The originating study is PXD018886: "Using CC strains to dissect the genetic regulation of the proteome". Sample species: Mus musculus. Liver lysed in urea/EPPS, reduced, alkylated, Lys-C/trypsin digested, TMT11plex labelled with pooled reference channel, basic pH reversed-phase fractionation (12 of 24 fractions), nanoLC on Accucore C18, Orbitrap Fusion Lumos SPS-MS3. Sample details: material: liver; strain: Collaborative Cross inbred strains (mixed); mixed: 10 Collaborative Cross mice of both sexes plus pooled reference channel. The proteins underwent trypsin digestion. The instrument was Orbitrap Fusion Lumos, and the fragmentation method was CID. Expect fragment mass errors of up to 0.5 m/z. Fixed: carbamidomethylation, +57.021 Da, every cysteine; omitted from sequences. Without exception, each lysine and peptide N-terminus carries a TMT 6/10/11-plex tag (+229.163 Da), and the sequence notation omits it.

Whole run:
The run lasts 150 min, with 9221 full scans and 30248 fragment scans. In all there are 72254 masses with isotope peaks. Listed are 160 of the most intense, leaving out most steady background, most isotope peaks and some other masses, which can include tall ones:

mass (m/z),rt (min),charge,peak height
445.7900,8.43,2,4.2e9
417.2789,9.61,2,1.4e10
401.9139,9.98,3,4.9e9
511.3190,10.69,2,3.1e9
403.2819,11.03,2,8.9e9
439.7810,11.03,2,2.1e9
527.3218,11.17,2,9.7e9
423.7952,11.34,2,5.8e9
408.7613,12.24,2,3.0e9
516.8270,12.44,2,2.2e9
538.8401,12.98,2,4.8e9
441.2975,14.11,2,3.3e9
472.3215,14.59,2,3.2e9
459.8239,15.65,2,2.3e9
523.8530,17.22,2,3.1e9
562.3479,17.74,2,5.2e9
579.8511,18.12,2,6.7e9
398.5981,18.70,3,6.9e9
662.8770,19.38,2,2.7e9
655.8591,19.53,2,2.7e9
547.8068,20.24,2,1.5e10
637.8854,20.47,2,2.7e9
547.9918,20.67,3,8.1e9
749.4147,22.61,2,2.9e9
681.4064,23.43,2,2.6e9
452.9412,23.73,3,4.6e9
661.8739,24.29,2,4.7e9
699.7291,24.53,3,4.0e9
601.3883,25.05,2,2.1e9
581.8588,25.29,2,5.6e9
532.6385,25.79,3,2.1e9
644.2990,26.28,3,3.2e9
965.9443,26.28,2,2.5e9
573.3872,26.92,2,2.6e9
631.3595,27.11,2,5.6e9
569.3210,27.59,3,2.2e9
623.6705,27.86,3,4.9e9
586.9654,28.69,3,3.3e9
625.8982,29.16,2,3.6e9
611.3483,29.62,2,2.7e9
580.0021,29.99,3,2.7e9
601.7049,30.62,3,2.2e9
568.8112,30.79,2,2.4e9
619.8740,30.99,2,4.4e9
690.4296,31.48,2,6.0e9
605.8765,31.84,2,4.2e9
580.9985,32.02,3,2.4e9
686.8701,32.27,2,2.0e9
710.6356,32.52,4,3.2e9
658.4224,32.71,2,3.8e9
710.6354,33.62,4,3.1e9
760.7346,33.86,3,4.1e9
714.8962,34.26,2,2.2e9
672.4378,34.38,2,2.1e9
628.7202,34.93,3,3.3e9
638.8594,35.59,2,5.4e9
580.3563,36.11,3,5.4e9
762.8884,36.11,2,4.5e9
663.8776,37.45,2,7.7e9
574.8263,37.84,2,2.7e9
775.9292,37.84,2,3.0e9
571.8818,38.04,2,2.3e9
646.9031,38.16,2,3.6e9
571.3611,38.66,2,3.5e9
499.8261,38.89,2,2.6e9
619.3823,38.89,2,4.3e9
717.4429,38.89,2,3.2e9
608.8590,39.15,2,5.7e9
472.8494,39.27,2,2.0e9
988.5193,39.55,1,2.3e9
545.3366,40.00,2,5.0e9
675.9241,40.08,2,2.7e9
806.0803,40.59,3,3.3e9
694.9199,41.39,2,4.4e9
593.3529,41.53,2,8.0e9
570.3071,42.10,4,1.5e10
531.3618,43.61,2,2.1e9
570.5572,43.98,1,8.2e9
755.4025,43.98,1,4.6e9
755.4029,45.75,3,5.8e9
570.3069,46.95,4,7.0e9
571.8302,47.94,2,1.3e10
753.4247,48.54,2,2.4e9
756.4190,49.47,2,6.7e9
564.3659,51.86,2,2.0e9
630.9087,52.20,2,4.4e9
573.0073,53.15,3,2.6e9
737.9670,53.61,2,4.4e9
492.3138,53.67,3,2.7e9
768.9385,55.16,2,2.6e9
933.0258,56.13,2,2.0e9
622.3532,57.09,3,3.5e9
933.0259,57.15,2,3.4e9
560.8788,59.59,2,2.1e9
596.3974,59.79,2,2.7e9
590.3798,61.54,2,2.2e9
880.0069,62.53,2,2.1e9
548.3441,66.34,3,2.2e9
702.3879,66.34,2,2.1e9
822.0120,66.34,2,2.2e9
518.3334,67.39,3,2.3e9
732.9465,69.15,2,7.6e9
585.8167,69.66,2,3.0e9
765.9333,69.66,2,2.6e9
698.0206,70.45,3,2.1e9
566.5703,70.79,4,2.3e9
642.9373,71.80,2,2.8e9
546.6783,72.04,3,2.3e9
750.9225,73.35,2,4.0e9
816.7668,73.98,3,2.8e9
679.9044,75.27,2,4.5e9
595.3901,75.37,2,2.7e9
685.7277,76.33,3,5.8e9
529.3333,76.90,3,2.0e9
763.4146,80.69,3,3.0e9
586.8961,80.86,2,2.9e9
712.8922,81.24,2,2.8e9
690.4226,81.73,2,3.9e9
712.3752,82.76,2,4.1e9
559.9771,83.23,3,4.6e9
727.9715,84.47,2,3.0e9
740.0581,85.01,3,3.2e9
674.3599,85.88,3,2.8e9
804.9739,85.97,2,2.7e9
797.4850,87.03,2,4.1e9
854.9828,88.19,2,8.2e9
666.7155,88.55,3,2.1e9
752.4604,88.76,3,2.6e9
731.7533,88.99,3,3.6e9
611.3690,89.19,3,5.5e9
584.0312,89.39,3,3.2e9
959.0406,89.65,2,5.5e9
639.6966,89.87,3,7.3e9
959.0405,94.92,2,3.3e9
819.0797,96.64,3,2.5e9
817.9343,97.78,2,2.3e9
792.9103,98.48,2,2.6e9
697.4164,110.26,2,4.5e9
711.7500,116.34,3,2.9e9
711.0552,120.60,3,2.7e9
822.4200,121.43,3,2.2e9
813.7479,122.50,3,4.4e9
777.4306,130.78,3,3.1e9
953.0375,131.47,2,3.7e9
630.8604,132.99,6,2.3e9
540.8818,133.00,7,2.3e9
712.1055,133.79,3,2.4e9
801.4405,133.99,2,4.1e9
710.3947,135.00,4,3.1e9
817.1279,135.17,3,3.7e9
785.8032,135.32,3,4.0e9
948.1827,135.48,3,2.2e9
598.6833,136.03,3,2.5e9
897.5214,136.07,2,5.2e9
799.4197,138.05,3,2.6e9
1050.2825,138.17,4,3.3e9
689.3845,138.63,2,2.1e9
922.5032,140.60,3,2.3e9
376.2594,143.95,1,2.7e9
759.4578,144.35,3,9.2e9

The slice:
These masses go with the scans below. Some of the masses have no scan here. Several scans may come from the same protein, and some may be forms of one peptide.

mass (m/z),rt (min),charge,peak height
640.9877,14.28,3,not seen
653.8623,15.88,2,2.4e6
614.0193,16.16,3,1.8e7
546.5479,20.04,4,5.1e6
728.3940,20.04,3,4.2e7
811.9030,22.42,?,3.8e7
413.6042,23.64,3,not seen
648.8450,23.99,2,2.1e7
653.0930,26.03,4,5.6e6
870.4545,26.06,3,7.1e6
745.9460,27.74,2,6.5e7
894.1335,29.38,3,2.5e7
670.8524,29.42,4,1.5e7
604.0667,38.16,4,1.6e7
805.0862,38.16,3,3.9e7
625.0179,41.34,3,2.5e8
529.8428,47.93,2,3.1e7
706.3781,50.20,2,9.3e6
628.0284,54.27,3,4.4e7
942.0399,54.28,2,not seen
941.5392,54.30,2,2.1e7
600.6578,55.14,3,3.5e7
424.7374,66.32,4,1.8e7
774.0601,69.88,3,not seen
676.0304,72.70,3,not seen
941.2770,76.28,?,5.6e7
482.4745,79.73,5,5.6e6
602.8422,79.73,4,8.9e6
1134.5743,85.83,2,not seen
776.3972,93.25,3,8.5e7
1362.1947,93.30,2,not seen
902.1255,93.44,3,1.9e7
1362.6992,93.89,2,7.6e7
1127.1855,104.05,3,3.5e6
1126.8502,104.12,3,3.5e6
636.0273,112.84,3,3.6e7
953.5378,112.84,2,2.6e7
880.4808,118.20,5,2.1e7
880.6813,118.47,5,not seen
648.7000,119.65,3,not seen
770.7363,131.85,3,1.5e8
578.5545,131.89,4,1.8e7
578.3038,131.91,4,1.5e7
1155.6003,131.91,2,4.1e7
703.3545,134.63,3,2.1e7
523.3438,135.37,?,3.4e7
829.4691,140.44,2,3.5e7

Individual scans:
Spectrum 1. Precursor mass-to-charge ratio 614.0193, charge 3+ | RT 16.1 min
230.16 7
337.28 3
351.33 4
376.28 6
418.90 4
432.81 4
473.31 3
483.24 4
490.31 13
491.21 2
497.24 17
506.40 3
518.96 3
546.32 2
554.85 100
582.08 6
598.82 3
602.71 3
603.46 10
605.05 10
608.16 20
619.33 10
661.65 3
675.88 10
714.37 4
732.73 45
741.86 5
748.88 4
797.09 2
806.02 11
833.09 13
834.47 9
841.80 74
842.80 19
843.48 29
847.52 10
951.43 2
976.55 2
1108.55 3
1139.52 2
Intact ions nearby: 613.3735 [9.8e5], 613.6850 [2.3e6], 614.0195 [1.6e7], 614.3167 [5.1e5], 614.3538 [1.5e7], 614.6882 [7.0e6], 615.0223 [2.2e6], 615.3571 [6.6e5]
Proposed sequence: NKYEDEINK, 99%
Protein: Keratin, type II cytoskeletal 8 (Krt8, P11679) (or a close relative)
Ions assigned:
376.28: y1+ +K
490.31: y2+ +N
603.46: y3+ +I
847.52: y5+ +DE
976.55: y6+ +E
1139.52: y7+ +Y
748.88: y8++ +K
351.33: b2++ +NK
432.81: b3++ +Y
497.24: b4++ +E
1108.55: b5+ +D
554.85: b5++
619.33: b6++ +E
675.88: b7++ +I
732.73: b8++ +N
473.31: y2-NH3+
608.16: precursor-H2O+++
491.21: y2+ M+1

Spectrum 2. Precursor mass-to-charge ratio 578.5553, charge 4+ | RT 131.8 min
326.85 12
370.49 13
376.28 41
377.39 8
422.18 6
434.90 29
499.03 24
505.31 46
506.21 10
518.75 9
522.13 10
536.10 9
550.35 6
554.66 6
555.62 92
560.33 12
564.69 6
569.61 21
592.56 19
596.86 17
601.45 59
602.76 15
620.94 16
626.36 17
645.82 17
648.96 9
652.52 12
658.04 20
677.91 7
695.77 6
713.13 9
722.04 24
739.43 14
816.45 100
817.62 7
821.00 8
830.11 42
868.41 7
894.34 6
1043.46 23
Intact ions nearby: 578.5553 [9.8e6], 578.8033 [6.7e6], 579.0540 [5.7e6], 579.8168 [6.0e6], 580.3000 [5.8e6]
Proposed sequence: VPAELEQIMDSDTFEK as its M+1 isotope, 99%
Protein: CAAX prenyl protease 1 homolog (Zmpste24, Q80W54)
Ions assigned:
376.28: y1+ +K
505.31: y2+ +E
652.52: y3+ +F
326.85: y3++
601.45: y8++
658.04: y9++ +I
626.36: b4+
739.43: b5+ +L
555.62: b8++ +EQI
620.94: b9++ +M
830.11: b13++
648.96: y9-H2O++
821.00: b13-H2O++
894.34: b14-H2O++
434.90: y5++ or b6++
722.04: y10++ or b11++
506.21: y2+ M+1

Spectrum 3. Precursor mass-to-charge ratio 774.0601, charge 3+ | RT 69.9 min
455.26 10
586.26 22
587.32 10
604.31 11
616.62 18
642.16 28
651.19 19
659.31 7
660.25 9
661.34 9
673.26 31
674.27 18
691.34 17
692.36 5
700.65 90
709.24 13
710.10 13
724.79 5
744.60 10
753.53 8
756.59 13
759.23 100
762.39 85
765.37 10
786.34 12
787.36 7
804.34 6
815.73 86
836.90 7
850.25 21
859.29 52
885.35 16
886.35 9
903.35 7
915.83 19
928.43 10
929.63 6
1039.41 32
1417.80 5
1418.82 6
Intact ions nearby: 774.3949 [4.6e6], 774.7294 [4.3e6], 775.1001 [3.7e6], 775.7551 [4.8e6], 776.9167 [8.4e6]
Proposed sequence: ELQSQISDTSVVLSMDNS[Dehydrated]R, 20%; else ELQSQISDTSVVLSMD[Dehydrated]NSR, 15%
These differ only in where the modification sits.
Protein: Keratin, type II cytoskeletal 8 (Krt8, P11679) (or a close relative), if the peptide is right
Ions assigned for the first candidate:
604.31: y5+
691.34: y6+ +S
804.34: y7+ +L
903.35: y8+ +V
753.53: y14++
928.43: b6+
616.62: b9++ +SDT
660.25: b10++ +S
1417.80: b11+ +V
709.24: b11++
759.23: b12++ +V
815.73: b13++ +L
859.29: b14++ +S
1039.41: b17++ +MDN
455.26: y4-H2O+
586.26: y5-H2O+
673.26: y6-H2O+
786.34: y7-H2O+
885.35: y8-H2O+
744.60: y14-H2O++
651.19: b10-H2O++
700.65: b11-H2O++
850.25: b14-H2O++
587.32: y5-H2O+ M+1
674.27: y6-H2O+ M+1
692.36: y6+ M+1
886.35: y8-H2O+ M+1

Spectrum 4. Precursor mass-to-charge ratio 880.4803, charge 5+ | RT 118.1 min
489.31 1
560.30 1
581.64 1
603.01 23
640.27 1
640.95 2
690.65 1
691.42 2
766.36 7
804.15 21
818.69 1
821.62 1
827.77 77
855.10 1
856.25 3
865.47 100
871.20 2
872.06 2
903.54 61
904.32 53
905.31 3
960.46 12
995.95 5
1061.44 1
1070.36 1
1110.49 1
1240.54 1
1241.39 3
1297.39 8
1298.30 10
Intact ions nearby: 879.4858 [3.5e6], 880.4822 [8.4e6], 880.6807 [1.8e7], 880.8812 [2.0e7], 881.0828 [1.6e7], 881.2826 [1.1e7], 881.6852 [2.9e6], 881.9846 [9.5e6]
Proposed sequence: EHVLEDAKPESISDTADLALPPEM[Oxidation]PILIDSHALK, 90%
Protein: Lon protease homolog 2, peroxisomal (Lonp2, Q9DBN5)
Ions assigned:
903.54: y14++
960.46: y15++ +L
827.77: b19+++
1297.39: b20++ +L
865.47: b20+++
804.15: b10++ or b18+++

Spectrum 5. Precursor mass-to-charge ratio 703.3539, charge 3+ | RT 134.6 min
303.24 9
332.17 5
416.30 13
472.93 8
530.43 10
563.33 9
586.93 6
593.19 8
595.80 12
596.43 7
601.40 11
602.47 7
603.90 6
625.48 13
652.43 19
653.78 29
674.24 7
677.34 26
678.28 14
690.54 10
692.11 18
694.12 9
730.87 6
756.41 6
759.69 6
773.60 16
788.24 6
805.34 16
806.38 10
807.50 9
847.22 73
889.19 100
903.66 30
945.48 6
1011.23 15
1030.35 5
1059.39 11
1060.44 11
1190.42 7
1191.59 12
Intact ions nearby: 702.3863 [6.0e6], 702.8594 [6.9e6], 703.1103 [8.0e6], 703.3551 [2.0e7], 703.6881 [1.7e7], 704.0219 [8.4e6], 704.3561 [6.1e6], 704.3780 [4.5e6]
Proposed sequence: PGGSLDGMDMLQNFLQR, 90%
Protein: Neurolysin, mitochondrial (Nln, Q91YP2)
Ions assigned:
303.24: y2+ +QR
416.30: y3+ +L
563.33: y4+ +F
677.34: y5+ +N
805.34: y6+ +Q
756.41: b6+
472.93: b8++ +GM
1059.39: b9+ +D
530.43: b9++
1190.42: b10+ +M
595.80: b10++
652.43: b11++ +L
773.60: b13++ +QN
847.22: b14++ +F
903.66: b15++ +L
586.93: b10-H2O++
678.28: y5+ M+1
806.38: y6+ M+1

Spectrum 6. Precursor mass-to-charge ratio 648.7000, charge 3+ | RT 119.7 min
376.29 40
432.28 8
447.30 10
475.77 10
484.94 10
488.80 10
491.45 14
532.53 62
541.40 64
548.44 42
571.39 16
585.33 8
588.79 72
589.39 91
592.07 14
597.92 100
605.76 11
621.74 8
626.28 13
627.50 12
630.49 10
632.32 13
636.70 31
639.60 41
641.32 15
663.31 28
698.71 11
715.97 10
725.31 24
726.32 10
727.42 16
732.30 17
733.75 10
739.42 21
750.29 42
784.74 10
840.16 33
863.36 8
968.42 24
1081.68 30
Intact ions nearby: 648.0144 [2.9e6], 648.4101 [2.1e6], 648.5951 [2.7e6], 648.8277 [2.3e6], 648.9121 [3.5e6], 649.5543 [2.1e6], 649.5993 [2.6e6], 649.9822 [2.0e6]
Proposed sequence: PWLGDGLLLSDGDK, 99%
Protein: Cytochrome P450 CYP4F15 (Cyp4f15, Q99N18)
Ions assigned:
376.29: y1+ +K
491.45: y2+ +D
548.44: y3+ +G
663.31: y4+ +D
750.29: y5+ +S
863.36: y6+ +L
432.28: y6++
488.80: y7++ +L
626.28: b3+ +PWL
968.42: b7+
484.94: b7++
1081.68: b8+ +L
541.40: b8++
597.92: b9++ +L
641.32: b10++ +S
727.42: b12++ +DG
732.30: y5-H2O+
475.77: b7-H2O++
532.53: b8-H2O++
588.79: b9-H2O++
632.32: b10-H2O++

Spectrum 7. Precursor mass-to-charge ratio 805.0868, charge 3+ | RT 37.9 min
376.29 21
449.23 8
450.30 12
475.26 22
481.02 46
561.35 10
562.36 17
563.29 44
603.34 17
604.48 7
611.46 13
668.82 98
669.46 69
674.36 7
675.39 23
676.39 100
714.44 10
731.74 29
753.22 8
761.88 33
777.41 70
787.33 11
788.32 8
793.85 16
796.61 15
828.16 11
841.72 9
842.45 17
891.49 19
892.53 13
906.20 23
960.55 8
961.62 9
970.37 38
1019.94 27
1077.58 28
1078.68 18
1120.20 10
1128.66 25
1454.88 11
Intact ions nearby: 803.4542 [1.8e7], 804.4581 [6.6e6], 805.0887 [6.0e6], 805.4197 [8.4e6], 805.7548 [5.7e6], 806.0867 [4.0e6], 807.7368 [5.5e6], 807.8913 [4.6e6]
Proposed sequence: KEEDFNDWCQQVK, 99%
Protein: Cysteine protease (Atg4b, Q3UNF6)
Ions assigned:
376.29: y1+ +K
475.26: y2+ +V
603.34: y3+ +Q
891.49: y5+ +CQ
1077.58: y6+ +W
960.55: b4+
481.02: b4++
611.46: b6++ +FN
668.82: b7++ +D
761.88: b8++ +W
841.72: b9++ +C
906.20: b10++ +Q
970.37: b11++ +Q
1019.94: b12++ +V
714.44: y4-NH3+
604.48: y3+ M+1
892.53: y5+ M+1
1078.68: y6+ M+1

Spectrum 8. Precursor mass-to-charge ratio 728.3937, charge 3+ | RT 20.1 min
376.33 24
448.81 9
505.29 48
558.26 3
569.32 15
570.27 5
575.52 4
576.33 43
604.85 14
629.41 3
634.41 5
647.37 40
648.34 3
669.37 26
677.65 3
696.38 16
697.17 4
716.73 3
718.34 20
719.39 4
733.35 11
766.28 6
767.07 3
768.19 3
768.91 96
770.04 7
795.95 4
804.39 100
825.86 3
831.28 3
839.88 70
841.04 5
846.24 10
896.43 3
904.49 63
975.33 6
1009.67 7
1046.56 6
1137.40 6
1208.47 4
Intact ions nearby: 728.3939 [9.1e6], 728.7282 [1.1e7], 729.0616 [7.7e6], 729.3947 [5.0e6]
Proposed sequence: HLCQQLQAEQAAAEK, 99%
Protein: Nuclear mitotic apparatus protein 1 (Numa1, E9Q7G0)
Ions assigned:
376.33: y1+ +K
505.29: y2+ +E
576.33: y3+ +A
647.37: y4+ +A
718.34: y5+ +A
846.24: y6+ +Q
975.33: y7+ +E
1046.56: y8+ +A
896.43: b5+
448.81: b5++
1009.67: b6+ +L
1137.40: b7+ +Q
569.32: b7++
1208.47: b8+ +A
604.85: b8++
669.37: b9++ +E
733.35: b10++ +Q
768.91: b11++ +A
804.39: b12++ +A
839.88: b13++ +A
904.49: b14++ +E
558.26: y3-H2O+
629.41: y4-H2O+
648.34: y4+ M+1
719.39: y5+ M+1

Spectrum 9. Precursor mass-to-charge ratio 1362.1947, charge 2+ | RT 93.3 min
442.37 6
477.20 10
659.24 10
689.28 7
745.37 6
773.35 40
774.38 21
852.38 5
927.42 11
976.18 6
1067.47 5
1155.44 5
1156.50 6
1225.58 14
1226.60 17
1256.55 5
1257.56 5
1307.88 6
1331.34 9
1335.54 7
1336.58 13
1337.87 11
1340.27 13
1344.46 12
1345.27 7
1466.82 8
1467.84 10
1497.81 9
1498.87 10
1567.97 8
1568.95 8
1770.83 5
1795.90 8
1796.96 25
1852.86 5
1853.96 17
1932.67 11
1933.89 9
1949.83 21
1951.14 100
Proposed sequence: VLGCNPGPMTLQGTNTYLVGTGSR as its M+1 isotope, 65%; else VLGCNPGPMTLQ[Deamidated]GTNTYLVGTGSR, 10%; else VLGCNPGPMTLQGTN[Deamidated]TYLVGTGSR, 10%; else VLGCN[Deamidated]PGPMTLQGTNTYLVGTGSR, 5%
Protein: Endoribonuclease LACTB2 (Lactb2, Q99KR3)
Ions assigned for the first candidate:
477.20: y5+
689.28: y7+ +LV
1067.47: y10+ +NTY
1225.58: y12+ +GT
1466.82: y14+ +LQ
1567.97: y15+ +T
1795.90: y17+ +PM
1949.83: y19+ +PG
442.37: b2+ +VL
659.24: b4+ +GC
773.35: b5+ +N
927.42: b7+ +PG
1155.44: b9+ +PM
1256.55: b10+ +T
1497.81: b12+ +LQ
1335.54: y13-H2O+
1336.58: y13-NH3+
1853.96: b16-NH3+
745.37: a5+
774.38: b5+ M+1
1568.95: y15+ M+1

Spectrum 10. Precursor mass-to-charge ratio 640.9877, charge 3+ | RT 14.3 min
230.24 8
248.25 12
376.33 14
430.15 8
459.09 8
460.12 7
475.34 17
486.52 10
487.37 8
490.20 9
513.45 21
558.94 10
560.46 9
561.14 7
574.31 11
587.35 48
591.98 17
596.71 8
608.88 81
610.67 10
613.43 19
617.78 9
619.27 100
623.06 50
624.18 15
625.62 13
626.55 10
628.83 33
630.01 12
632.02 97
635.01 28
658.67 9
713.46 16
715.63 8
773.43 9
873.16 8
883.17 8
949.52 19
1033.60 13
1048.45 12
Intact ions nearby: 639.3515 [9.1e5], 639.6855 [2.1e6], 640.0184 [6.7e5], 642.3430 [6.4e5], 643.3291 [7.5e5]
Proposed sequence: CQTCLGVCAEHK, 99%
Protein: Integrin beta-1 (Itgb1, P09055)
Ions assigned:
376.33: y1+ +K
513.45: y2+ +H
713.46: y4+ +AE
619.27: b3+ +CQT
949.52: b6+ +CLG
475.34: b6++
1048.45: b7+ +V
773.43: b11++
490.20: a2+
635.01: precursor-H2O+++

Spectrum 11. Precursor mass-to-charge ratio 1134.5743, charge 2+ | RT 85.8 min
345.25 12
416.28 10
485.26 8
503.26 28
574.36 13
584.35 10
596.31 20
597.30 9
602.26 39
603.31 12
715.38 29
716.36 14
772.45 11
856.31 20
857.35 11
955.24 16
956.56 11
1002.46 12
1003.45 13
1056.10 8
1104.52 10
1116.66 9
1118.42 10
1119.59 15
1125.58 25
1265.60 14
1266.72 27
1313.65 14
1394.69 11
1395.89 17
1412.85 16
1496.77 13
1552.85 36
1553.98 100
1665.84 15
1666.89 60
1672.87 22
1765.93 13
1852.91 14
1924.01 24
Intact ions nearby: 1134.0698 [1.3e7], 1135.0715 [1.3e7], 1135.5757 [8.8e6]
Proposed sequence: DASVIGTEFYVMEHVQGR as its M+1 isotope, 95%
Protein: Acyl-CoA dehydrogenase family member 11 (Acad11, Q80XL6)
Ions assigned:
596.31: y5+
856.31: y7+ +ME
955.24: y8+ +V
1118.42: y9+ +Y
1265.60: y10+ +F
1394.69: y11+ +E
1552.85: y13+ +GT
1665.84: y14+ +I
345.25: b1+ +D
416.28: b2+ +A
503.26: b3+ +S
602.26: b4+ +V
715.38: b5+ +I
772.45: b6+ +G
1002.46: b8+ +TE
485.26: b3-H2O+
584.35: b4-H2O+
574.36: a4+
597.30: y5+ M+1
603.31: b4+ M+1
716.36: b5+ M+1
857.35: y7+ M+1

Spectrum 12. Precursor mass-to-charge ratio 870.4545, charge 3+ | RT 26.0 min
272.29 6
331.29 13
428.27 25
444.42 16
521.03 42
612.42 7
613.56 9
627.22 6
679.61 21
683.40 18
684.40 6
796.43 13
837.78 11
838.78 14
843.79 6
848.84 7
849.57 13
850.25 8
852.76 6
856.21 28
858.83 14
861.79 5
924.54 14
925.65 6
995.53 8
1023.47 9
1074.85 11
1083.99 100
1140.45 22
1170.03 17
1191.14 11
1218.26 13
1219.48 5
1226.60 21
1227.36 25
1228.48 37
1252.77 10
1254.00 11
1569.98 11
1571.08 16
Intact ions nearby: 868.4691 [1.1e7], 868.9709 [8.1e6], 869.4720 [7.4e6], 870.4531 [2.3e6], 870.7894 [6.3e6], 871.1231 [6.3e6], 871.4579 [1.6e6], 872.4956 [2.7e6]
Proposed sequence: TIPAALQAQESTEGPGTGQDRPR, 99%
Protein: Sterol 26-hydroxylase, mitochondrial (Cyp27a1, Q9DBG1)
Ions assigned:
428.27: y3+ +RPR
521.03: y10++
679.61: y13++ +STE
843.79: y16++ +AQE
1083.99: y21++
1140.45: y22++ +I
331.29: b1+ +T
444.42: b2+ +I
612.42: b4+ +PA
683.40: b5+ +A
796.43: b6+ +L
924.54: b7+ +Q
995.53: b8+ +A
1252.77: b10+ +QE
1569.98: b13+ +STE
1170.03: b21++
1218.26: b22++ +P
1023.47: y10-NH3+
684.40: b5+ M+1
925.65: b7+ M+1

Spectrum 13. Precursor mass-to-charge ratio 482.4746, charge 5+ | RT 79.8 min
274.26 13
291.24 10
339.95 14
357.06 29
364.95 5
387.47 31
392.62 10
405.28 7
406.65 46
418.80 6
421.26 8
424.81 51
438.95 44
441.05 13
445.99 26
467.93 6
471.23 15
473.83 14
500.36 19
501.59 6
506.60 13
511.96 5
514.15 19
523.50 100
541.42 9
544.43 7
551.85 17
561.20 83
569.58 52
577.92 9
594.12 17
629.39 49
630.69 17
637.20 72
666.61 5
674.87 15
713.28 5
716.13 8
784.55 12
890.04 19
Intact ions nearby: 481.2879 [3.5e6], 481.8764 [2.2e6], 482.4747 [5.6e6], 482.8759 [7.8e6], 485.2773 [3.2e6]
Proposed sequence: TPLHMAAADGHVHIVELLVR, 99%
Protein: GA-binding protein subunit beta-2 (Gabpb2, P81069)
Ions assigned:
274.26: y2+ +VR
387.47: y3+ +L
500.36: y4+ +L
629.39: y5+ +E
364.95: y6++ +V
421.26: y7++ +I
424.81: y11+++
577.92: y16+++
541.42: b3+ +TPL
339.95: b4++ +H
405.28: b5++ +M
441.05: b6++ +A
511.96: b8++ +AA
569.58: b9++ +D
666.61: b11++ +GH
716.13: b12++ +V
784.55: b13++ +H
561.20: b14+++ +I
674.87: b17+++ +VEL
523.50: b13+++ or b3-H2O+

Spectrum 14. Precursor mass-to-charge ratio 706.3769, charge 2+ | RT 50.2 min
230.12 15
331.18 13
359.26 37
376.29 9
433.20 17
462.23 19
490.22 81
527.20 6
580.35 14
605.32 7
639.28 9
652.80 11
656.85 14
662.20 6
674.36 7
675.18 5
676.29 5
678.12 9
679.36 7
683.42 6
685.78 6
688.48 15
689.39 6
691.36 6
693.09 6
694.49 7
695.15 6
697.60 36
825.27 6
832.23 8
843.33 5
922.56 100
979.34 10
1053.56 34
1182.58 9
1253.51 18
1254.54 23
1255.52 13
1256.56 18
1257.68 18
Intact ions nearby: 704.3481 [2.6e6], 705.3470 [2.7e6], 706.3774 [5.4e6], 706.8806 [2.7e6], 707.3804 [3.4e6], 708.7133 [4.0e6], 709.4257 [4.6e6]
Proposed sequence: EMPNMFGK, 99%
Protein: EH domain-containing protein 4 (Ehd4, Q9EQP2)
Ions assigned:
376.29: y1+ +K
433.20: y2+ +G
580.35: y3+ +F
825.27: y5+ +NM
922.56: y6+ +P
1053.56: y7+ +M
527.20: y7++
359.26: b1+ +E
490.22: b2+ +M
832.23: b5+ +PNM
979.34: b6+ +F
694.49: y4-NH3+
683.42: b4-H2O+
331.18: a1+
462.23: a2+
697.60: precursor-H2O++

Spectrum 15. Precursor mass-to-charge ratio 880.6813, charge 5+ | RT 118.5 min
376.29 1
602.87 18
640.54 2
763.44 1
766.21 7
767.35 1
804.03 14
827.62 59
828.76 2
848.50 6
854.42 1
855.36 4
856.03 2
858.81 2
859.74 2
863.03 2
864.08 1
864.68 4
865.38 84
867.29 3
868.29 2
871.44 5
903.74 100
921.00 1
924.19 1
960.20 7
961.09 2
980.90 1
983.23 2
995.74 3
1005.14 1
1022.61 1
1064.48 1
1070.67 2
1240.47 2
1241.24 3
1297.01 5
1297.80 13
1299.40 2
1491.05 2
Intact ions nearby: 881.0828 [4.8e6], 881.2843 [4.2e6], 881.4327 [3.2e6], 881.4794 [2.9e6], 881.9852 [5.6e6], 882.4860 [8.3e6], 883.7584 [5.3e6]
Proposed sequence: EHVLEDAKPESISDTADLALPPEM[Oxidation]PILIDSHALK as its M+1 isotope, 85%
Protein: Lon protease homolog 2, peroxisomal (Lonp2, Q9DBN5)
Ions assigned:
855.36: y13++
903.74: y14++ +P
960.20: y15++ +L
1240.47: b19++
827.62: b19+++
865.38: b20+++ +L
804.03: b10++ or b18+++

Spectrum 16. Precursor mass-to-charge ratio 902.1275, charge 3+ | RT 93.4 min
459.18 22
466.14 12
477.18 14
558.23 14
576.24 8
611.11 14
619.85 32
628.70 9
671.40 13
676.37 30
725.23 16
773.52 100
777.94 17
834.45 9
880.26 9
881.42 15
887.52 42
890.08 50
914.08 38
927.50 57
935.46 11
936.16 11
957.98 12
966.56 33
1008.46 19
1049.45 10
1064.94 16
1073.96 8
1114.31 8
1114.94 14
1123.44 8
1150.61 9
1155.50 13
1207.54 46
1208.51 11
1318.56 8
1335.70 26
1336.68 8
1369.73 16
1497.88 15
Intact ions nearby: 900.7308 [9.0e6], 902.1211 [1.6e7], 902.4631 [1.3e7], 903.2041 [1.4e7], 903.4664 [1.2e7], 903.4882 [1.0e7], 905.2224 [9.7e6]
Proposed sequence: VLGCNPGPMTLQGTNTYLVGT[Dehydrated]GSR, 45%; else VLGCNPGPMTLQGTNTYLVGTGS[Dehydrated]R, 30%; else VLGCNPGPMTLQGTNT[Dehydrated]YLVGTGSR, 5%
These differ only in where the modification sits.
Protein: Endoribonuclease LACTB2 (Lactb2, Q99KR3)
Ions assigned for the first candidate:
459.18: y5+
558.23: y6+ +V
671.40: y7+ +L
834.45: y8+ +Y
935.46: y9+ +T
1049.45: y10+ +N
1150.61: y11+ +T
576.24: y11++
1207.54: y12+ +G
1335.70: y13+ +Q
725.23: y14++ +L
966.56: y19++
773.52: b5+
927.50: b7+ +PG
1155.50: b9+ +PM
1369.73: b11+ +TL
1497.88: b12+ +Q
777.94: b13++ +G
936.16: b16++ +TNT
1073.96: b18++ +YL
1008.46: b17-H2O++
1208.51: y12+ M+1
1336.68: y13+ M+1

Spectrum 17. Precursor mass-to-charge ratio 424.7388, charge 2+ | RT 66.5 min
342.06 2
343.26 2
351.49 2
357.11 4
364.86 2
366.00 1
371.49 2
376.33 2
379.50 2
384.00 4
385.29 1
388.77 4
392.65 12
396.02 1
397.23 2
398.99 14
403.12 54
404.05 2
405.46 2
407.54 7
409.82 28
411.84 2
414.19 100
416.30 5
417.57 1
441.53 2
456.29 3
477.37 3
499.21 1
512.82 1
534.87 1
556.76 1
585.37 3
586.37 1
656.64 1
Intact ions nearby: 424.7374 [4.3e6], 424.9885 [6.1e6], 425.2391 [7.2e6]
Proposed sequence: unassigned

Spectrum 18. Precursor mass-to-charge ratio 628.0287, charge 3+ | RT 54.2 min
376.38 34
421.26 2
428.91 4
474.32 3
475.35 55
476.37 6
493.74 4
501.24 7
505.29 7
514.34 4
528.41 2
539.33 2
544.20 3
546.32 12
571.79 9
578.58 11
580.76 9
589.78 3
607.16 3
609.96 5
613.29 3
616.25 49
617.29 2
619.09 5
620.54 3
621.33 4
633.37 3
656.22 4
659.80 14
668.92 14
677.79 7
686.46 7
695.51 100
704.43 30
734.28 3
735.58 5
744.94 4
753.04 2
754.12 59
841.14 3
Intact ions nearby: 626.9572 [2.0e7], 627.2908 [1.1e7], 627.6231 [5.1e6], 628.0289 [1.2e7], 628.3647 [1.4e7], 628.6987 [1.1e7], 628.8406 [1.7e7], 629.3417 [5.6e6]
Proposed sequence: NLSPLSYSSASAVK, 99%
Protein: Carotenoid-cleaving dioxygenase, mitochondrial (Bco2, Q99NF1)
Ions assigned:
376.38: y1+ +K
475.35: y2+ +V
546.32: y3+ +A
633.37: y4+ +S
704.43: y5+ +A
621.33: y10++
589.78: b9++
668.92: b11++ +AS
754.12: b13++ +AV
686.46: y5-H2O+
580.76: b9-H2O++
616.25: b10-H2O++
659.80: b11-H2O++
695.51: b12-H2O++
476.37: y2+ M+1

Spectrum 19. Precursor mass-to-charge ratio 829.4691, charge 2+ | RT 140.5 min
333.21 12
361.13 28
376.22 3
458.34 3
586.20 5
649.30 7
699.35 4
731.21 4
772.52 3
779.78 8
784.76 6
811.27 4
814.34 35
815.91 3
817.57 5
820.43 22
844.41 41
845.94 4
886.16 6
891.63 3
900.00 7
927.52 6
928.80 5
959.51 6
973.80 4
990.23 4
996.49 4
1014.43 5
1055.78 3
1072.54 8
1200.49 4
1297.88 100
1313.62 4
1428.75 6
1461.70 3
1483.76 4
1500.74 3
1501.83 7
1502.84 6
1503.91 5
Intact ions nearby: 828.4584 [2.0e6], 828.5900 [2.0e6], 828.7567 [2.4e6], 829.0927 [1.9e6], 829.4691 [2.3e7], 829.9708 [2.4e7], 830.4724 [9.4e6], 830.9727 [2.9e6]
Proposed sequence: MPQLDLSWLGLR, 99%
Protein: Cytochrome P450 CYP4F15 (Cyp4f15, Q99N18)
Ions assigned:
731.21: y6+
844.41: y7+ +L
959.51: y8+ +D
1072.54: y9+ +L
1297.88: y11+ +PQ
649.30: y11++
361.13: b1+ +M
586.20: b3+ +PQ
699.35: b4+ +L
814.34: b5+ +D
927.52: b6+ +L
1014.43: b7+ +S
1313.62: b9+ +WL
1483.76: b11+ +GL
996.49: b7-H2O+
333.21: a1+
820.43: precursor-H2O++

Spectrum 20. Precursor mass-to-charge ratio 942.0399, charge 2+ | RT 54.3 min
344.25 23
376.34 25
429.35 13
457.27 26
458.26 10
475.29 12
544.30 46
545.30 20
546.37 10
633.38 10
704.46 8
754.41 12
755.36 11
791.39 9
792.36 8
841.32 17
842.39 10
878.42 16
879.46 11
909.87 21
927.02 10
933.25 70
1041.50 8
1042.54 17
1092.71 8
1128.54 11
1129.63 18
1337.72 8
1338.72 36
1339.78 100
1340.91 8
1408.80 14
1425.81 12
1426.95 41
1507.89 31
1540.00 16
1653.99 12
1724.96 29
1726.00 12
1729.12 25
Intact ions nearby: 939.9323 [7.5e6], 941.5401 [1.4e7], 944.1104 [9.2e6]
Proposed sequence: NLSPLSYSSASAVK as its M+1 isotope, 90%; else N[Deamidated]LSPLSYSSASAVK, 10%
Either deamidation, or the instrument picked a heavier isotope.
Protein: Carotenoid-cleaving dioxygenase, mitochondrial (Bco2, Q99NF1)
Ions assigned for the first candidate:
376.34: y1+ +K
475.29: y2+ +V
546.37: y3+ +A
633.38: y4+ +S
704.46: y5+ +A
791.39: y6+ +S
878.42: y7+ +S
1041.50: y8+ +Y
1128.54: y9+ +S
1338.72: y11+ +PL
1425.81: y12+ +S
344.25: b1+ +N
457.27: b2+ +L
544.30: b3+ +S
754.41: b5+ +PL
1408.80: y12-NH3+
429.35: a2+
545.30: b3+ M+1
879.46: y7+ M+1

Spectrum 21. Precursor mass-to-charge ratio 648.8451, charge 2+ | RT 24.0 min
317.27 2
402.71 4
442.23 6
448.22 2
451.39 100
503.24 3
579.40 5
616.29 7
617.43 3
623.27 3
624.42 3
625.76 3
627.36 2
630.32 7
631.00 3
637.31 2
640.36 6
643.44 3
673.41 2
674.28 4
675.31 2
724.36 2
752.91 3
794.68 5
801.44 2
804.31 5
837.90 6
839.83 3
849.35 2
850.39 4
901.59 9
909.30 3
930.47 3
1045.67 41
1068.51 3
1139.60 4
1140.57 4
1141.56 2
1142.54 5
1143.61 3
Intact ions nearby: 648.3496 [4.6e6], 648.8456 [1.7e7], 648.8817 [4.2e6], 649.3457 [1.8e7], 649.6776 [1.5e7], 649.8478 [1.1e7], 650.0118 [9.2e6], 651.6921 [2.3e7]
Proposed sequence: SMPEYALTR, 40%
Protein: Lon protease homolog 2, peroxisomal (Lonp2, Q9DBN5), if the peptide is right
Ions assigned:
623.27: y5+
849.35: y7+ +PE
317.27: b1+ +S
448.22: b2+ +M
674.28: b4+ +PE
442.23: y4-H2O+

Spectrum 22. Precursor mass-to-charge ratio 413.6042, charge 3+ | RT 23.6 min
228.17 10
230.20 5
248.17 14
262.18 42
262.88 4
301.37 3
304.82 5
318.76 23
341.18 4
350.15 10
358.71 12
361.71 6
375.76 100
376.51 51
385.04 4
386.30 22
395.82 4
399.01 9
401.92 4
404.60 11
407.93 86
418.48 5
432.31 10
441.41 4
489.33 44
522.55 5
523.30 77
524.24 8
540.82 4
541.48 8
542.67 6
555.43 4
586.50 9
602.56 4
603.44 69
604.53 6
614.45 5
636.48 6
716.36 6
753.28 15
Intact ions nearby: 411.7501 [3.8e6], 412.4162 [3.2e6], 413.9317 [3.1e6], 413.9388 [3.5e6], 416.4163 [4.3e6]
Proposed sequence: GVHINIK, 98%
Protein: Tyrosine-protein kinase Mer (Mertk, Q60805)
Ions assigned:
489.33: y2+ +IK
603.44: y3+ +N
358.71: y4++ +I
386.30: b2+ +GV
523.30: b3+ +H
262.18: b3++
636.48: b4+ +I
318.76: b4++
375.76: b5++ +N
432.31: b6++ +I
586.50: y3-NH3+
407.93: precursor-H2O+++
524.24: b3+ M+1
604.53: y3+ M+1

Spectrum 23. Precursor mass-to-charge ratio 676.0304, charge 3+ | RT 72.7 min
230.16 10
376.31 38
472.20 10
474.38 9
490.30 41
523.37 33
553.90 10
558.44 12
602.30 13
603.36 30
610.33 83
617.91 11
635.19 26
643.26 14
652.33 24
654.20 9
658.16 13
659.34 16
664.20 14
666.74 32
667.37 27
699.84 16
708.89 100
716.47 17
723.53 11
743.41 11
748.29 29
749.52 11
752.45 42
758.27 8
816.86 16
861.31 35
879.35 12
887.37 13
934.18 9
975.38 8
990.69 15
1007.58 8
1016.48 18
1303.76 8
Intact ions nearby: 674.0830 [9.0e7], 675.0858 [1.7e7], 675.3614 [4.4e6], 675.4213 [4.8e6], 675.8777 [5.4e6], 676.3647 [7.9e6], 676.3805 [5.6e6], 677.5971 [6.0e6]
Proposed sequence: ISQLSEEN[Deamidated]GDLSFK, 95%
Protein: Nuclear mitotic apparatus protein 1 (Numa1, E9Q7G0)
Ions assigned:
376.31: y1+ +K
523.37: y2+ +F
610.33: y3+ +S
723.53: y4+ +L
635.19: y9++
558.44: b3+ +ISQ
758.27: b5+ +LS
887.37: b6+ +E
1016.48: b7+ +E
1303.76: b10+ +N[Deamidated]GD
652.33: b10++
708.89: b11++ +L
752.45: b12++ +S
699.84: b11-H2O++
743.41: b12-H2O++
816.86: b13-H2O++

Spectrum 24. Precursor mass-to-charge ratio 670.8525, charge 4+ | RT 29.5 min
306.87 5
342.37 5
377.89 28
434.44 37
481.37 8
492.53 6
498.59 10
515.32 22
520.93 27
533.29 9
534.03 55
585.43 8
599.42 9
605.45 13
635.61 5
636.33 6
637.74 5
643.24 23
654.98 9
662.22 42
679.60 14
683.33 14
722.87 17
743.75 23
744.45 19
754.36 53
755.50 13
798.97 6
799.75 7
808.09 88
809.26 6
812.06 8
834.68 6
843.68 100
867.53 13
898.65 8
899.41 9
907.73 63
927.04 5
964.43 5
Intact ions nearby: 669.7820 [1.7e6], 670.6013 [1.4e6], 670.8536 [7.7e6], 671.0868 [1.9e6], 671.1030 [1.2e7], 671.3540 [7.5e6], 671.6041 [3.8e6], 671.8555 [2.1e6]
Compared with scan 12, this peptide measures about 71.04 Da heavier. Recurring here: scan 12's y10++, y13++ and y16++. Shifted by that mass: that scan's b2+ to 515.32 (b3+ here), b4+ to 683.33 (b5+ here), b5+ to 754.36 (b6+ here), b6+ to 867.53 (b7+ here).
Proposed sequence: ATIPAALQAQESTEGPGTGQDRPR, 99%
Protein: Sterol 26-hydroxylase, mitochondrial (Cyp27a1, Q9DBG1)
Ions assigned:
492.53: y9++
520.93: y10++ +G
585.43: y11++ +E
635.61: y12++ +T
679.60: y13++ +S
743.75: y14++ +E
808.09: y15++ +Q
843.68: y16++ +A
907.73: y17++ +Q
605.45: y17+++
964.43: y18++ +L
643.24: y18+++
722.87: y21+++ +PAA
515.32: b3+ +ATI
683.33: b5+ +PA
754.36: b6+ +A
377.89: b6++
867.53: b7+ +L
434.44: b7++
534.03: b9++ +QA
798.97: y15-H2O++
812.06: b14-H2O++
755.50: b6+ M+1

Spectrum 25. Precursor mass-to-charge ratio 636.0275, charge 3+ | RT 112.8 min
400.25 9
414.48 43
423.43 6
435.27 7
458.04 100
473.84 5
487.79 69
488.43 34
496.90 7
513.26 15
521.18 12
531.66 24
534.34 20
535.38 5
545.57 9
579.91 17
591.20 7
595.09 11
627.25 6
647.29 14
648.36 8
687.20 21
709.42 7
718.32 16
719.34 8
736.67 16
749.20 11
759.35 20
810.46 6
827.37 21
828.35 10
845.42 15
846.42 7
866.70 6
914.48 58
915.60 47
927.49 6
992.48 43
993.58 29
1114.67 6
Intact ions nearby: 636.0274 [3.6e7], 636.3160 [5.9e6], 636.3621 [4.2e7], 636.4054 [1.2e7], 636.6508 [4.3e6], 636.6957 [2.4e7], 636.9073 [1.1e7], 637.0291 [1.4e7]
Proposed sequence: ETVNATFPVAIVM[Oxidation]LR, 90%
Protein: Deoxyribose-phosphate aldolase (Dera, Q91YP3)
Ions assigned:
435.27: y3+ +M[Oxidation]LR
534.34: y4+ +V
647.29: y5+ +I
718.32: y6+ +A
914.48: y8+ +PV
458.04: y8++
531.66: y9++ +F
845.42: b6+
992.48: b7+ +F
496.90: b7++
545.57: b8++ +P
595.09: b9++ +V
687.20: b11++ +AI
736.67: b12++ +V
866.70: b14++ +M[Oxidation]L
827.37: b6-H2O+
487.79: b7-H2O++
535.38: y4+ M+1
648.36: y5+ M+1
719.34: y6+ M+1
846.42: b6+ M+1
993.58: b7+ M+1

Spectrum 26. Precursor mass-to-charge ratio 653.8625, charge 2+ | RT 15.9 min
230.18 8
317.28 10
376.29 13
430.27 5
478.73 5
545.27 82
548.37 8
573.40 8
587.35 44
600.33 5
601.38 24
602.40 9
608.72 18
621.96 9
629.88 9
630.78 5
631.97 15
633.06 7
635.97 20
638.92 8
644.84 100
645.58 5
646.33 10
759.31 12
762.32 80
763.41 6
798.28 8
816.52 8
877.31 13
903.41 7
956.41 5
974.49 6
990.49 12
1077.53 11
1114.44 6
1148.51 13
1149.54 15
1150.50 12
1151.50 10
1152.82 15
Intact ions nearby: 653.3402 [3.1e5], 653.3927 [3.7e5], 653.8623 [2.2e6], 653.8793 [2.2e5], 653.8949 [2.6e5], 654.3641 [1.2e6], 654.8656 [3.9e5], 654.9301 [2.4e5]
Proposed sequence: SIDTLGSASAR, 99%
Protein: Acyl-CoA dehydrogenase family member 11 (Acad11, Q80XL6)
Ions assigned:
548.37: y6+
762.32: y8+ +TL
877.31: y9+ +D
990.49: y10+ +I
317.28: b1+ +S
430.27: b2+ +I
545.27: b3+ +D
646.33: b4+ +T
759.31: b5+ +L
816.52: b6+ +G
903.41: b7+ +S
974.49: b8+ +A
798.28: b6-H2O+
956.41: b8-H2O+
1114.44: b10-H2O+
644.84: precursor-H2O++
763.41: y8+ M+1

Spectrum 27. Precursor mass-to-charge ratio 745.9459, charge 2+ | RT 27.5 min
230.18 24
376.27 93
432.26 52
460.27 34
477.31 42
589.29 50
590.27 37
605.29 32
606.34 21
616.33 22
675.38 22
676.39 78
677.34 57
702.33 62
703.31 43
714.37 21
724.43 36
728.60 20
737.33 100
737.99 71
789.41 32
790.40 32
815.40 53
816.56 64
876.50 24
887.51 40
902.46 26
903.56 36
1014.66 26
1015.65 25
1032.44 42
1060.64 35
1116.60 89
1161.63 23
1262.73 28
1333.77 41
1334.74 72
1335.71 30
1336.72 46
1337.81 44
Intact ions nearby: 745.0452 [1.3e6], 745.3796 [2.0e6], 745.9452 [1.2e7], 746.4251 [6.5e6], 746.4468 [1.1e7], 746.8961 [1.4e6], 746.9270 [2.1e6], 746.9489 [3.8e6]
Proposed sequence: TEELIAQTK, 99%
Protein: Neurolysin, mitochondrial (Nln, Q91YP2)
Ions assigned:
376.27: y1+ +K
477.31: y2+ +T
605.29: y3+ +Q
676.39: y4+ +A
789.41: y5+ +I
902.46: y6+ +L
460.27: b2+ +TE
589.29: b3+ +E
702.33: b4+ +L
815.40: b5+ +I
432.26: a2+
1014.66: b7+ or y7-NH3+

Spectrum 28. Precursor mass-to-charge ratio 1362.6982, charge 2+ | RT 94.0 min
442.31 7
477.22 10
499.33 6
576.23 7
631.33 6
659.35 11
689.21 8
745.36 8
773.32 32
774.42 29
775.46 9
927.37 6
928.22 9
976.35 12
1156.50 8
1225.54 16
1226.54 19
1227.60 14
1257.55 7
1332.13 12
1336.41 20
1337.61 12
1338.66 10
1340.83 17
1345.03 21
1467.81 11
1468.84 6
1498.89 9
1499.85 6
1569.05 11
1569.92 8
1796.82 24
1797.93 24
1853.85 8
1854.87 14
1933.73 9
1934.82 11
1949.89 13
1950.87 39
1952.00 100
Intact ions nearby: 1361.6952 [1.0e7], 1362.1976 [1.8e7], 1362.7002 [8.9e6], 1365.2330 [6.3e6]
Proposed sequence: VLGCNPGPMTLQ[Deamidated]GTNTYLVGTGSR as its M+1 isotope, 60%; else VLGCNPGPMTLQGTN[Deamidated]TYLVGTGSR as its M+1 isotope, 15%; else VLGCN[Deamidated]PGPMTLQGTNTYLVGTGSR as its M+1 isotope, 15%
Protein: Endoribonuclease LACTB2 (Lactb2, Q99KR3)
Ions assigned for the first candidate:
477.22: y5+
576.23: y6+ +V
689.21: y7+ +L
1225.54: y12+
1467.81: y14+ +LQ[Deamidated]
1796.82: y17+ +PMT
1950.87: y19+ +PG
976.35: y19++
442.31: b2+ +VL
499.33: b3+ +G
659.35: b4+ +C
773.32: b5+ +N
1498.89: b12+
1854.87: b16-NH3+
631.33: a4+
745.36: a5+
1468.84: y14+ M+1
1499.85: b12+ M+1
1797.93: y17+ M+1

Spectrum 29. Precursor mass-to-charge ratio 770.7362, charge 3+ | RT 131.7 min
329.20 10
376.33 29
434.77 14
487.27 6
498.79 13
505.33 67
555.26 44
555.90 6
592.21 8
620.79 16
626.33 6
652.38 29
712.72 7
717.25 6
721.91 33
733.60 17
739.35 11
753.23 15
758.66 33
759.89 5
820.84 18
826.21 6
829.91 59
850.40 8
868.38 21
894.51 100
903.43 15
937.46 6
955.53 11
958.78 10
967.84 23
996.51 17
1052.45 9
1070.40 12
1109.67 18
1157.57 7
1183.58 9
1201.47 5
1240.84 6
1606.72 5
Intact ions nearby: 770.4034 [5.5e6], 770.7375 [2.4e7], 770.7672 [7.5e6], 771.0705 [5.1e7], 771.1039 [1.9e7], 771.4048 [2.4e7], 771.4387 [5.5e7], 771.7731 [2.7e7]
Proposed sequence: VPAELEQIMDSDTFEK, 99%
Protein: CAAX prenyl protease 1 homolog (Zmpste24, Q80W54)
Ions assigned:
376.33: y1+ +K
505.33: y2+ +E
652.38: y3+ +F
753.23: y4+ +T
955.53: y6+ +SD
1070.40: y7+ +D
1201.47: y8+ +M
329.20: b1+ +V
626.33: b4+ +PAE
739.35: b5+ +L
996.51: b7+ +EQ
498.79: b7++
1109.67: b8+ +I
555.26: b8++
1240.84: b9+ +M
620.79: b9++
829.91: b13++
903.43: b14++ +F
967.84: b15++ +E
487.27: y2-H2O+
937.46: y6-H2O+
1052.45: y7-H2O+
1183.58: y8-H2O+
592.21: y8-H2O++
820.84: b13-H2O++
894.51: b14-H2O++
958.78: b15-H2O++
434.77: y5++ or b6++
721.91: y10++ or b11++
868.38: y5+ or b6+

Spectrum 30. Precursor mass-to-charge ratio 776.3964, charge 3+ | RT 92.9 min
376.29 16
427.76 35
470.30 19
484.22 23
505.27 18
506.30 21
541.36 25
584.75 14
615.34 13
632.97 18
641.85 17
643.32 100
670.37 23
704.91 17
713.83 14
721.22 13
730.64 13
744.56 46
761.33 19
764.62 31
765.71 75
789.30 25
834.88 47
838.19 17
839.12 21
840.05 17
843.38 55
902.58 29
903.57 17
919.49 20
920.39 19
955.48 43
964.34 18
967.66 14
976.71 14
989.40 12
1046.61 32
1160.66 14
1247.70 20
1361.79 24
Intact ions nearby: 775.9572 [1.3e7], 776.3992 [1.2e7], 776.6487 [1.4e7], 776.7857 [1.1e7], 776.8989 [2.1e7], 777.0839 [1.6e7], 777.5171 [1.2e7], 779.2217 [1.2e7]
Proposed sequence: VPAELEQ[Deamidated]IM[Oxidation]DSDTFEK, 35%
Protein: CAAX prenyl protease 1 homolog (Zmpste24, Q80W54), if the peptide is right
Ions assigned:
376.29: y1+ +K
505.27: y2+ +E
955.48: y6+
976.71: b15++
967.66: b15-H2O++
730.64: y10++ or b11++

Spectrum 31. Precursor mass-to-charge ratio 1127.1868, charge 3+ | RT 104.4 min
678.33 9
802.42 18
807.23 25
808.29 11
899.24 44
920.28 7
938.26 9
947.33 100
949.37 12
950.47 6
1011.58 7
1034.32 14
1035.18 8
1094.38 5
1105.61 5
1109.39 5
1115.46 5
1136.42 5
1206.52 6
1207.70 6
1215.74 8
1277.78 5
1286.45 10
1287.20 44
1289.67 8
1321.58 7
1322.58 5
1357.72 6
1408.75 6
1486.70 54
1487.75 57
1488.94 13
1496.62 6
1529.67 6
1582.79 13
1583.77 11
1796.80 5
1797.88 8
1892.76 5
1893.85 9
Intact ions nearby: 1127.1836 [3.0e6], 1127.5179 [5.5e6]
Proposed sequence: GDITSVFCM[Oxidation]TEPNVSSSDATNIECTIQ[Deamidated]R as its M+1 isotope, 75%
Protein: Acyl-CoA dehydrogenase family member 11 (Acad11, Q80XL6), if the peptide is right
Ions assigned:
678.33: y5+
807.23: y6+ +E
920.28: y7+ +I
1034.32: y8+ +N
1206.52: y10+ +AT
1321.58: y11+ +D
1408.75: y12+ +S
1582.79: y14+ +SS
1892.76: y17+ +PNV
947.33: y17++
1011.58: y18++ +E
1215.74: y21++ +CM[Oxidation]T
802.42: b6+
949.37: b7+ +F
1109.39: b8+ +C
1357.72: b10+ +M[Oxidation]T
1486.70: b11+ +E
1796.80: b14+ +PNV
899.24: b14++
1286.45: b22++
1277.78: b22-H2O++
938.26: y17-H2O++ or y17-NH3++
808.29: y6+ M+1
950.47: b7+ M+1
1035.18: y8+ M+1
1207.70: y10+ M+1
1322.58: y11+ M+1
1487.75: b11+ M+1

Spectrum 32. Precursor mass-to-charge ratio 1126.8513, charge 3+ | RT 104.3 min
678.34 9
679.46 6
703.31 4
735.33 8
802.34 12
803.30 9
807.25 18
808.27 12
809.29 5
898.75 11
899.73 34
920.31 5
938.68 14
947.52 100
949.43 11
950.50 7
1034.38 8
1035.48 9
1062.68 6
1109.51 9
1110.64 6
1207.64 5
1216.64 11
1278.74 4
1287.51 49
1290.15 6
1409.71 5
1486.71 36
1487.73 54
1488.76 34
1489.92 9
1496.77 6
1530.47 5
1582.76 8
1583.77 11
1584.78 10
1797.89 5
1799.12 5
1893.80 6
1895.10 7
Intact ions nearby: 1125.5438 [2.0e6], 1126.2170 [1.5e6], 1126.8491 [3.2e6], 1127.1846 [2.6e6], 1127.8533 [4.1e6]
Proposed sequence: GDITSVFCM[Oxidation]TEPNVSSSDATNIECTIQ[Deamidated]R, 80%
Protein: Acyl-CoA dehydrogenase family member 11 (Acad11, Q80XL6), if the peptide is right
Ions assigned:
678.34: y5+
807.25: y6+ +E
920.31: y7+ +I
1034.38: y8+ +N
1582.76: y14+
703.31: b5+
802.34: b6+ +V
949.43: b7+ +F
1109.51: b8+ +C
1486.71: b11+ +M[Oxidation]TE
1583.77: b12+ +P
898.75: y16++ or b14++
950.50: b7+ M+1
1110.64: b8+ M+1
1584.78: b12+ M+1

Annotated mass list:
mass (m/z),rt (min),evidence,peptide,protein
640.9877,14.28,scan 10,CQTCLGVCAEHK,Itgb1
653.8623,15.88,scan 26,SIDTLGSASAR,Acad11
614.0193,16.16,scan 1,NKYEDEINK,Krt8 (or a close relative)
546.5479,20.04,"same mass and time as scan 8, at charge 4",HLCQQLQAEQAAAEK,Numa1
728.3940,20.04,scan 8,HLCQQLQAEQAAAEK,Numa1
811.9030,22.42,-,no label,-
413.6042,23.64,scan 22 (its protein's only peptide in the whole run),GVHINIK,Mertk (rests on one peptide)
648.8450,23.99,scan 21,SMPEYALTR (only a guess),"Lonp2, if the peptide is right"
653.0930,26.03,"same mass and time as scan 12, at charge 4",TIPAALQAQESTEGPGTGQDRPR,Cyp27a1
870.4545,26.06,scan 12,TIPAALQAQESTEGPGTGQDRPR,Cyp27a1
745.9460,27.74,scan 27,TEELIAQTK,Nln
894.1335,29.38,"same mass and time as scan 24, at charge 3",ATIPAALQAQESTEGPGTGQDRPR,Cyp27a1
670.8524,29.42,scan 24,ATIPAALQAQESTEGPGTGQDRPR,Cyp27a1
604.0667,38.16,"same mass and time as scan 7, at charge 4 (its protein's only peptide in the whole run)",KEEDFNDWCQQVK,Atg4b (rests on one peptide)
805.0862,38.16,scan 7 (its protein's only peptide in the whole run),KEEDFNDWCQQVK,Atg4b (rests on one peptide)
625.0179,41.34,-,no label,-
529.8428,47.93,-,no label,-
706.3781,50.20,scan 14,EMPNMFGK,Ehd4
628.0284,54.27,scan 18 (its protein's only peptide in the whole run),NLSPLSYSSASAVK,Bco2 (rests on one peptide)
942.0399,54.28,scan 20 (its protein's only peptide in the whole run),NLSPLSYSSASAVK as its M+1 isotope,Bco2 (rests on one peptide)
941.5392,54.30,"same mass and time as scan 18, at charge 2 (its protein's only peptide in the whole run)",NLSPLSYSSASAVK,Bco2 (rests on one peptide)
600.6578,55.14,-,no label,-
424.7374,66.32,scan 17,no label,-
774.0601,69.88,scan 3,ELQSQISDTSVVLSMDNS[Dehydrated]R (only a guess),"Krt8 (or a close relative), if the peptide is right"
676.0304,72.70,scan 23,ISQLSEEN[Deamidated]GDLSFK,Numa1
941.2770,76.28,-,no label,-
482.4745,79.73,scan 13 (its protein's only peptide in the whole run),TPLHMAAADGHVHIVELLVR,Gabpb2 (rests on one peptide)
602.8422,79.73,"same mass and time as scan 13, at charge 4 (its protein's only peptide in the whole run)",TPLHMAAADGHVHIVELLVR,Gabpb2 (rests on one peptide)
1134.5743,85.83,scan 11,DASVIGTEFYVMEHVQGR as its M+1 isotope,Acad11
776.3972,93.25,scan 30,VPAELEQ[Deamidated]IM[Oxidation]DSDTFEK (only a guess),"Zmpste24, if the peptide is right"
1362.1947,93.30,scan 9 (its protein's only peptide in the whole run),VLGCNPGPMTLQGTNTYLVGTGSR as its M+1 isotope (modification uncertain),Lactb2 (rests on one peptide)
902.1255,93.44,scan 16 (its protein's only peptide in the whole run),VLGCNPGPMTLQGTNTYLVGT[Dehydrated]GSR (site uncertain),Lactb2 (rests on one peptide)
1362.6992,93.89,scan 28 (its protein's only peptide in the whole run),VLGCNPGPMTLQ[Deamidated]GTNTYLVGTGSR as its M+1 isotope (uncertain),Lactb2 (rests on one peptide)
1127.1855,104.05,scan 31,GDITSVFCM[Oxidation]TEPNVSSSDATNIECTIQ[Deamidated]R as its M+1 isotope (uncertain),"Acad11, if the peptide is right"
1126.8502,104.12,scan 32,GDITSVFCM[Oxidation]TEPNVSSSDATNIECTIQ[Deamidated]R (uncertain),"Acad11, if the peptide is right"
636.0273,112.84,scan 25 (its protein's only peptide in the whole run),ETVNATFPVAIVM[Oxidation]LR,Dera (rests on one peptide)
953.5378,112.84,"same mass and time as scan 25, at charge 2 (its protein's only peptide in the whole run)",ETVNATFPVAIVM[Oxidation]LR,Dera (rests on one peptide)
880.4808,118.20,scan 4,EHVLEDAKPESISDTADLALPPEM[Oxidation]PILIDSHALK,Lonp2
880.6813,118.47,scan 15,EHVLEDAKPESISDTADLALPPEM[Oxidation]PILIDSHALK as its M+1 isotope,Lonp2
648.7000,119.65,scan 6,PWLGDGLLLSDGDK,Cyp4f15
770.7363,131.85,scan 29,VPAELEQIMDSDTFEK,Zmpste24
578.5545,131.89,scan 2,VPAELEQIMDSDTFEK as its M+1 isotope,Zmpste24
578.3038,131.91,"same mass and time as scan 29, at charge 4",VPAELEQIMDSDTFEK,Zmpste24
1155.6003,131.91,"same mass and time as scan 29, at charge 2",VPAELEQIMDSDTFEK,Zmpste24
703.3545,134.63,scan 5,PGGSLDGMDMLQNFLQR,Nln
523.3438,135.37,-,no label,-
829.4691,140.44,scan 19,MPQLDLSWLGLR,Cyp4f15

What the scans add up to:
- Scans 5 and 27: 2 peptides of Neurolysin, mitochondrial (Nln, Q91YP2). These scans cover residues 61-69 and 672-688 of its 704 residues.
- Scans 6 and 19: 2 peptides of Cytochrome P450 CYP4F15 (Cyp4f15, Q99N18). These scans cover residues 6-17 and 135-148 of its 534 residues.
- Scans 8 and 23: 2 peptides of Nuclear mitotic apparatus protein 1 (Numa1, E9Q7G0). These scans cover residues 311-324 and 1361-1375 of its 2094 residues.
- Scans 11 and 26: 2 peptides of Acyl-CoA dehydrogenase family member 11 (Acad11, Q80XL6). These scans cover residues 108-125 and 693-703 of its 779 residues. Scans 31 and 32 may belong here too.
- Scans 12 and 24: 2 peptides of Sterol 26-hydroxylase, mitochondrial (Cyp27a1, Q9DBG1). These scans cover residues 32-55 of its 533 residues.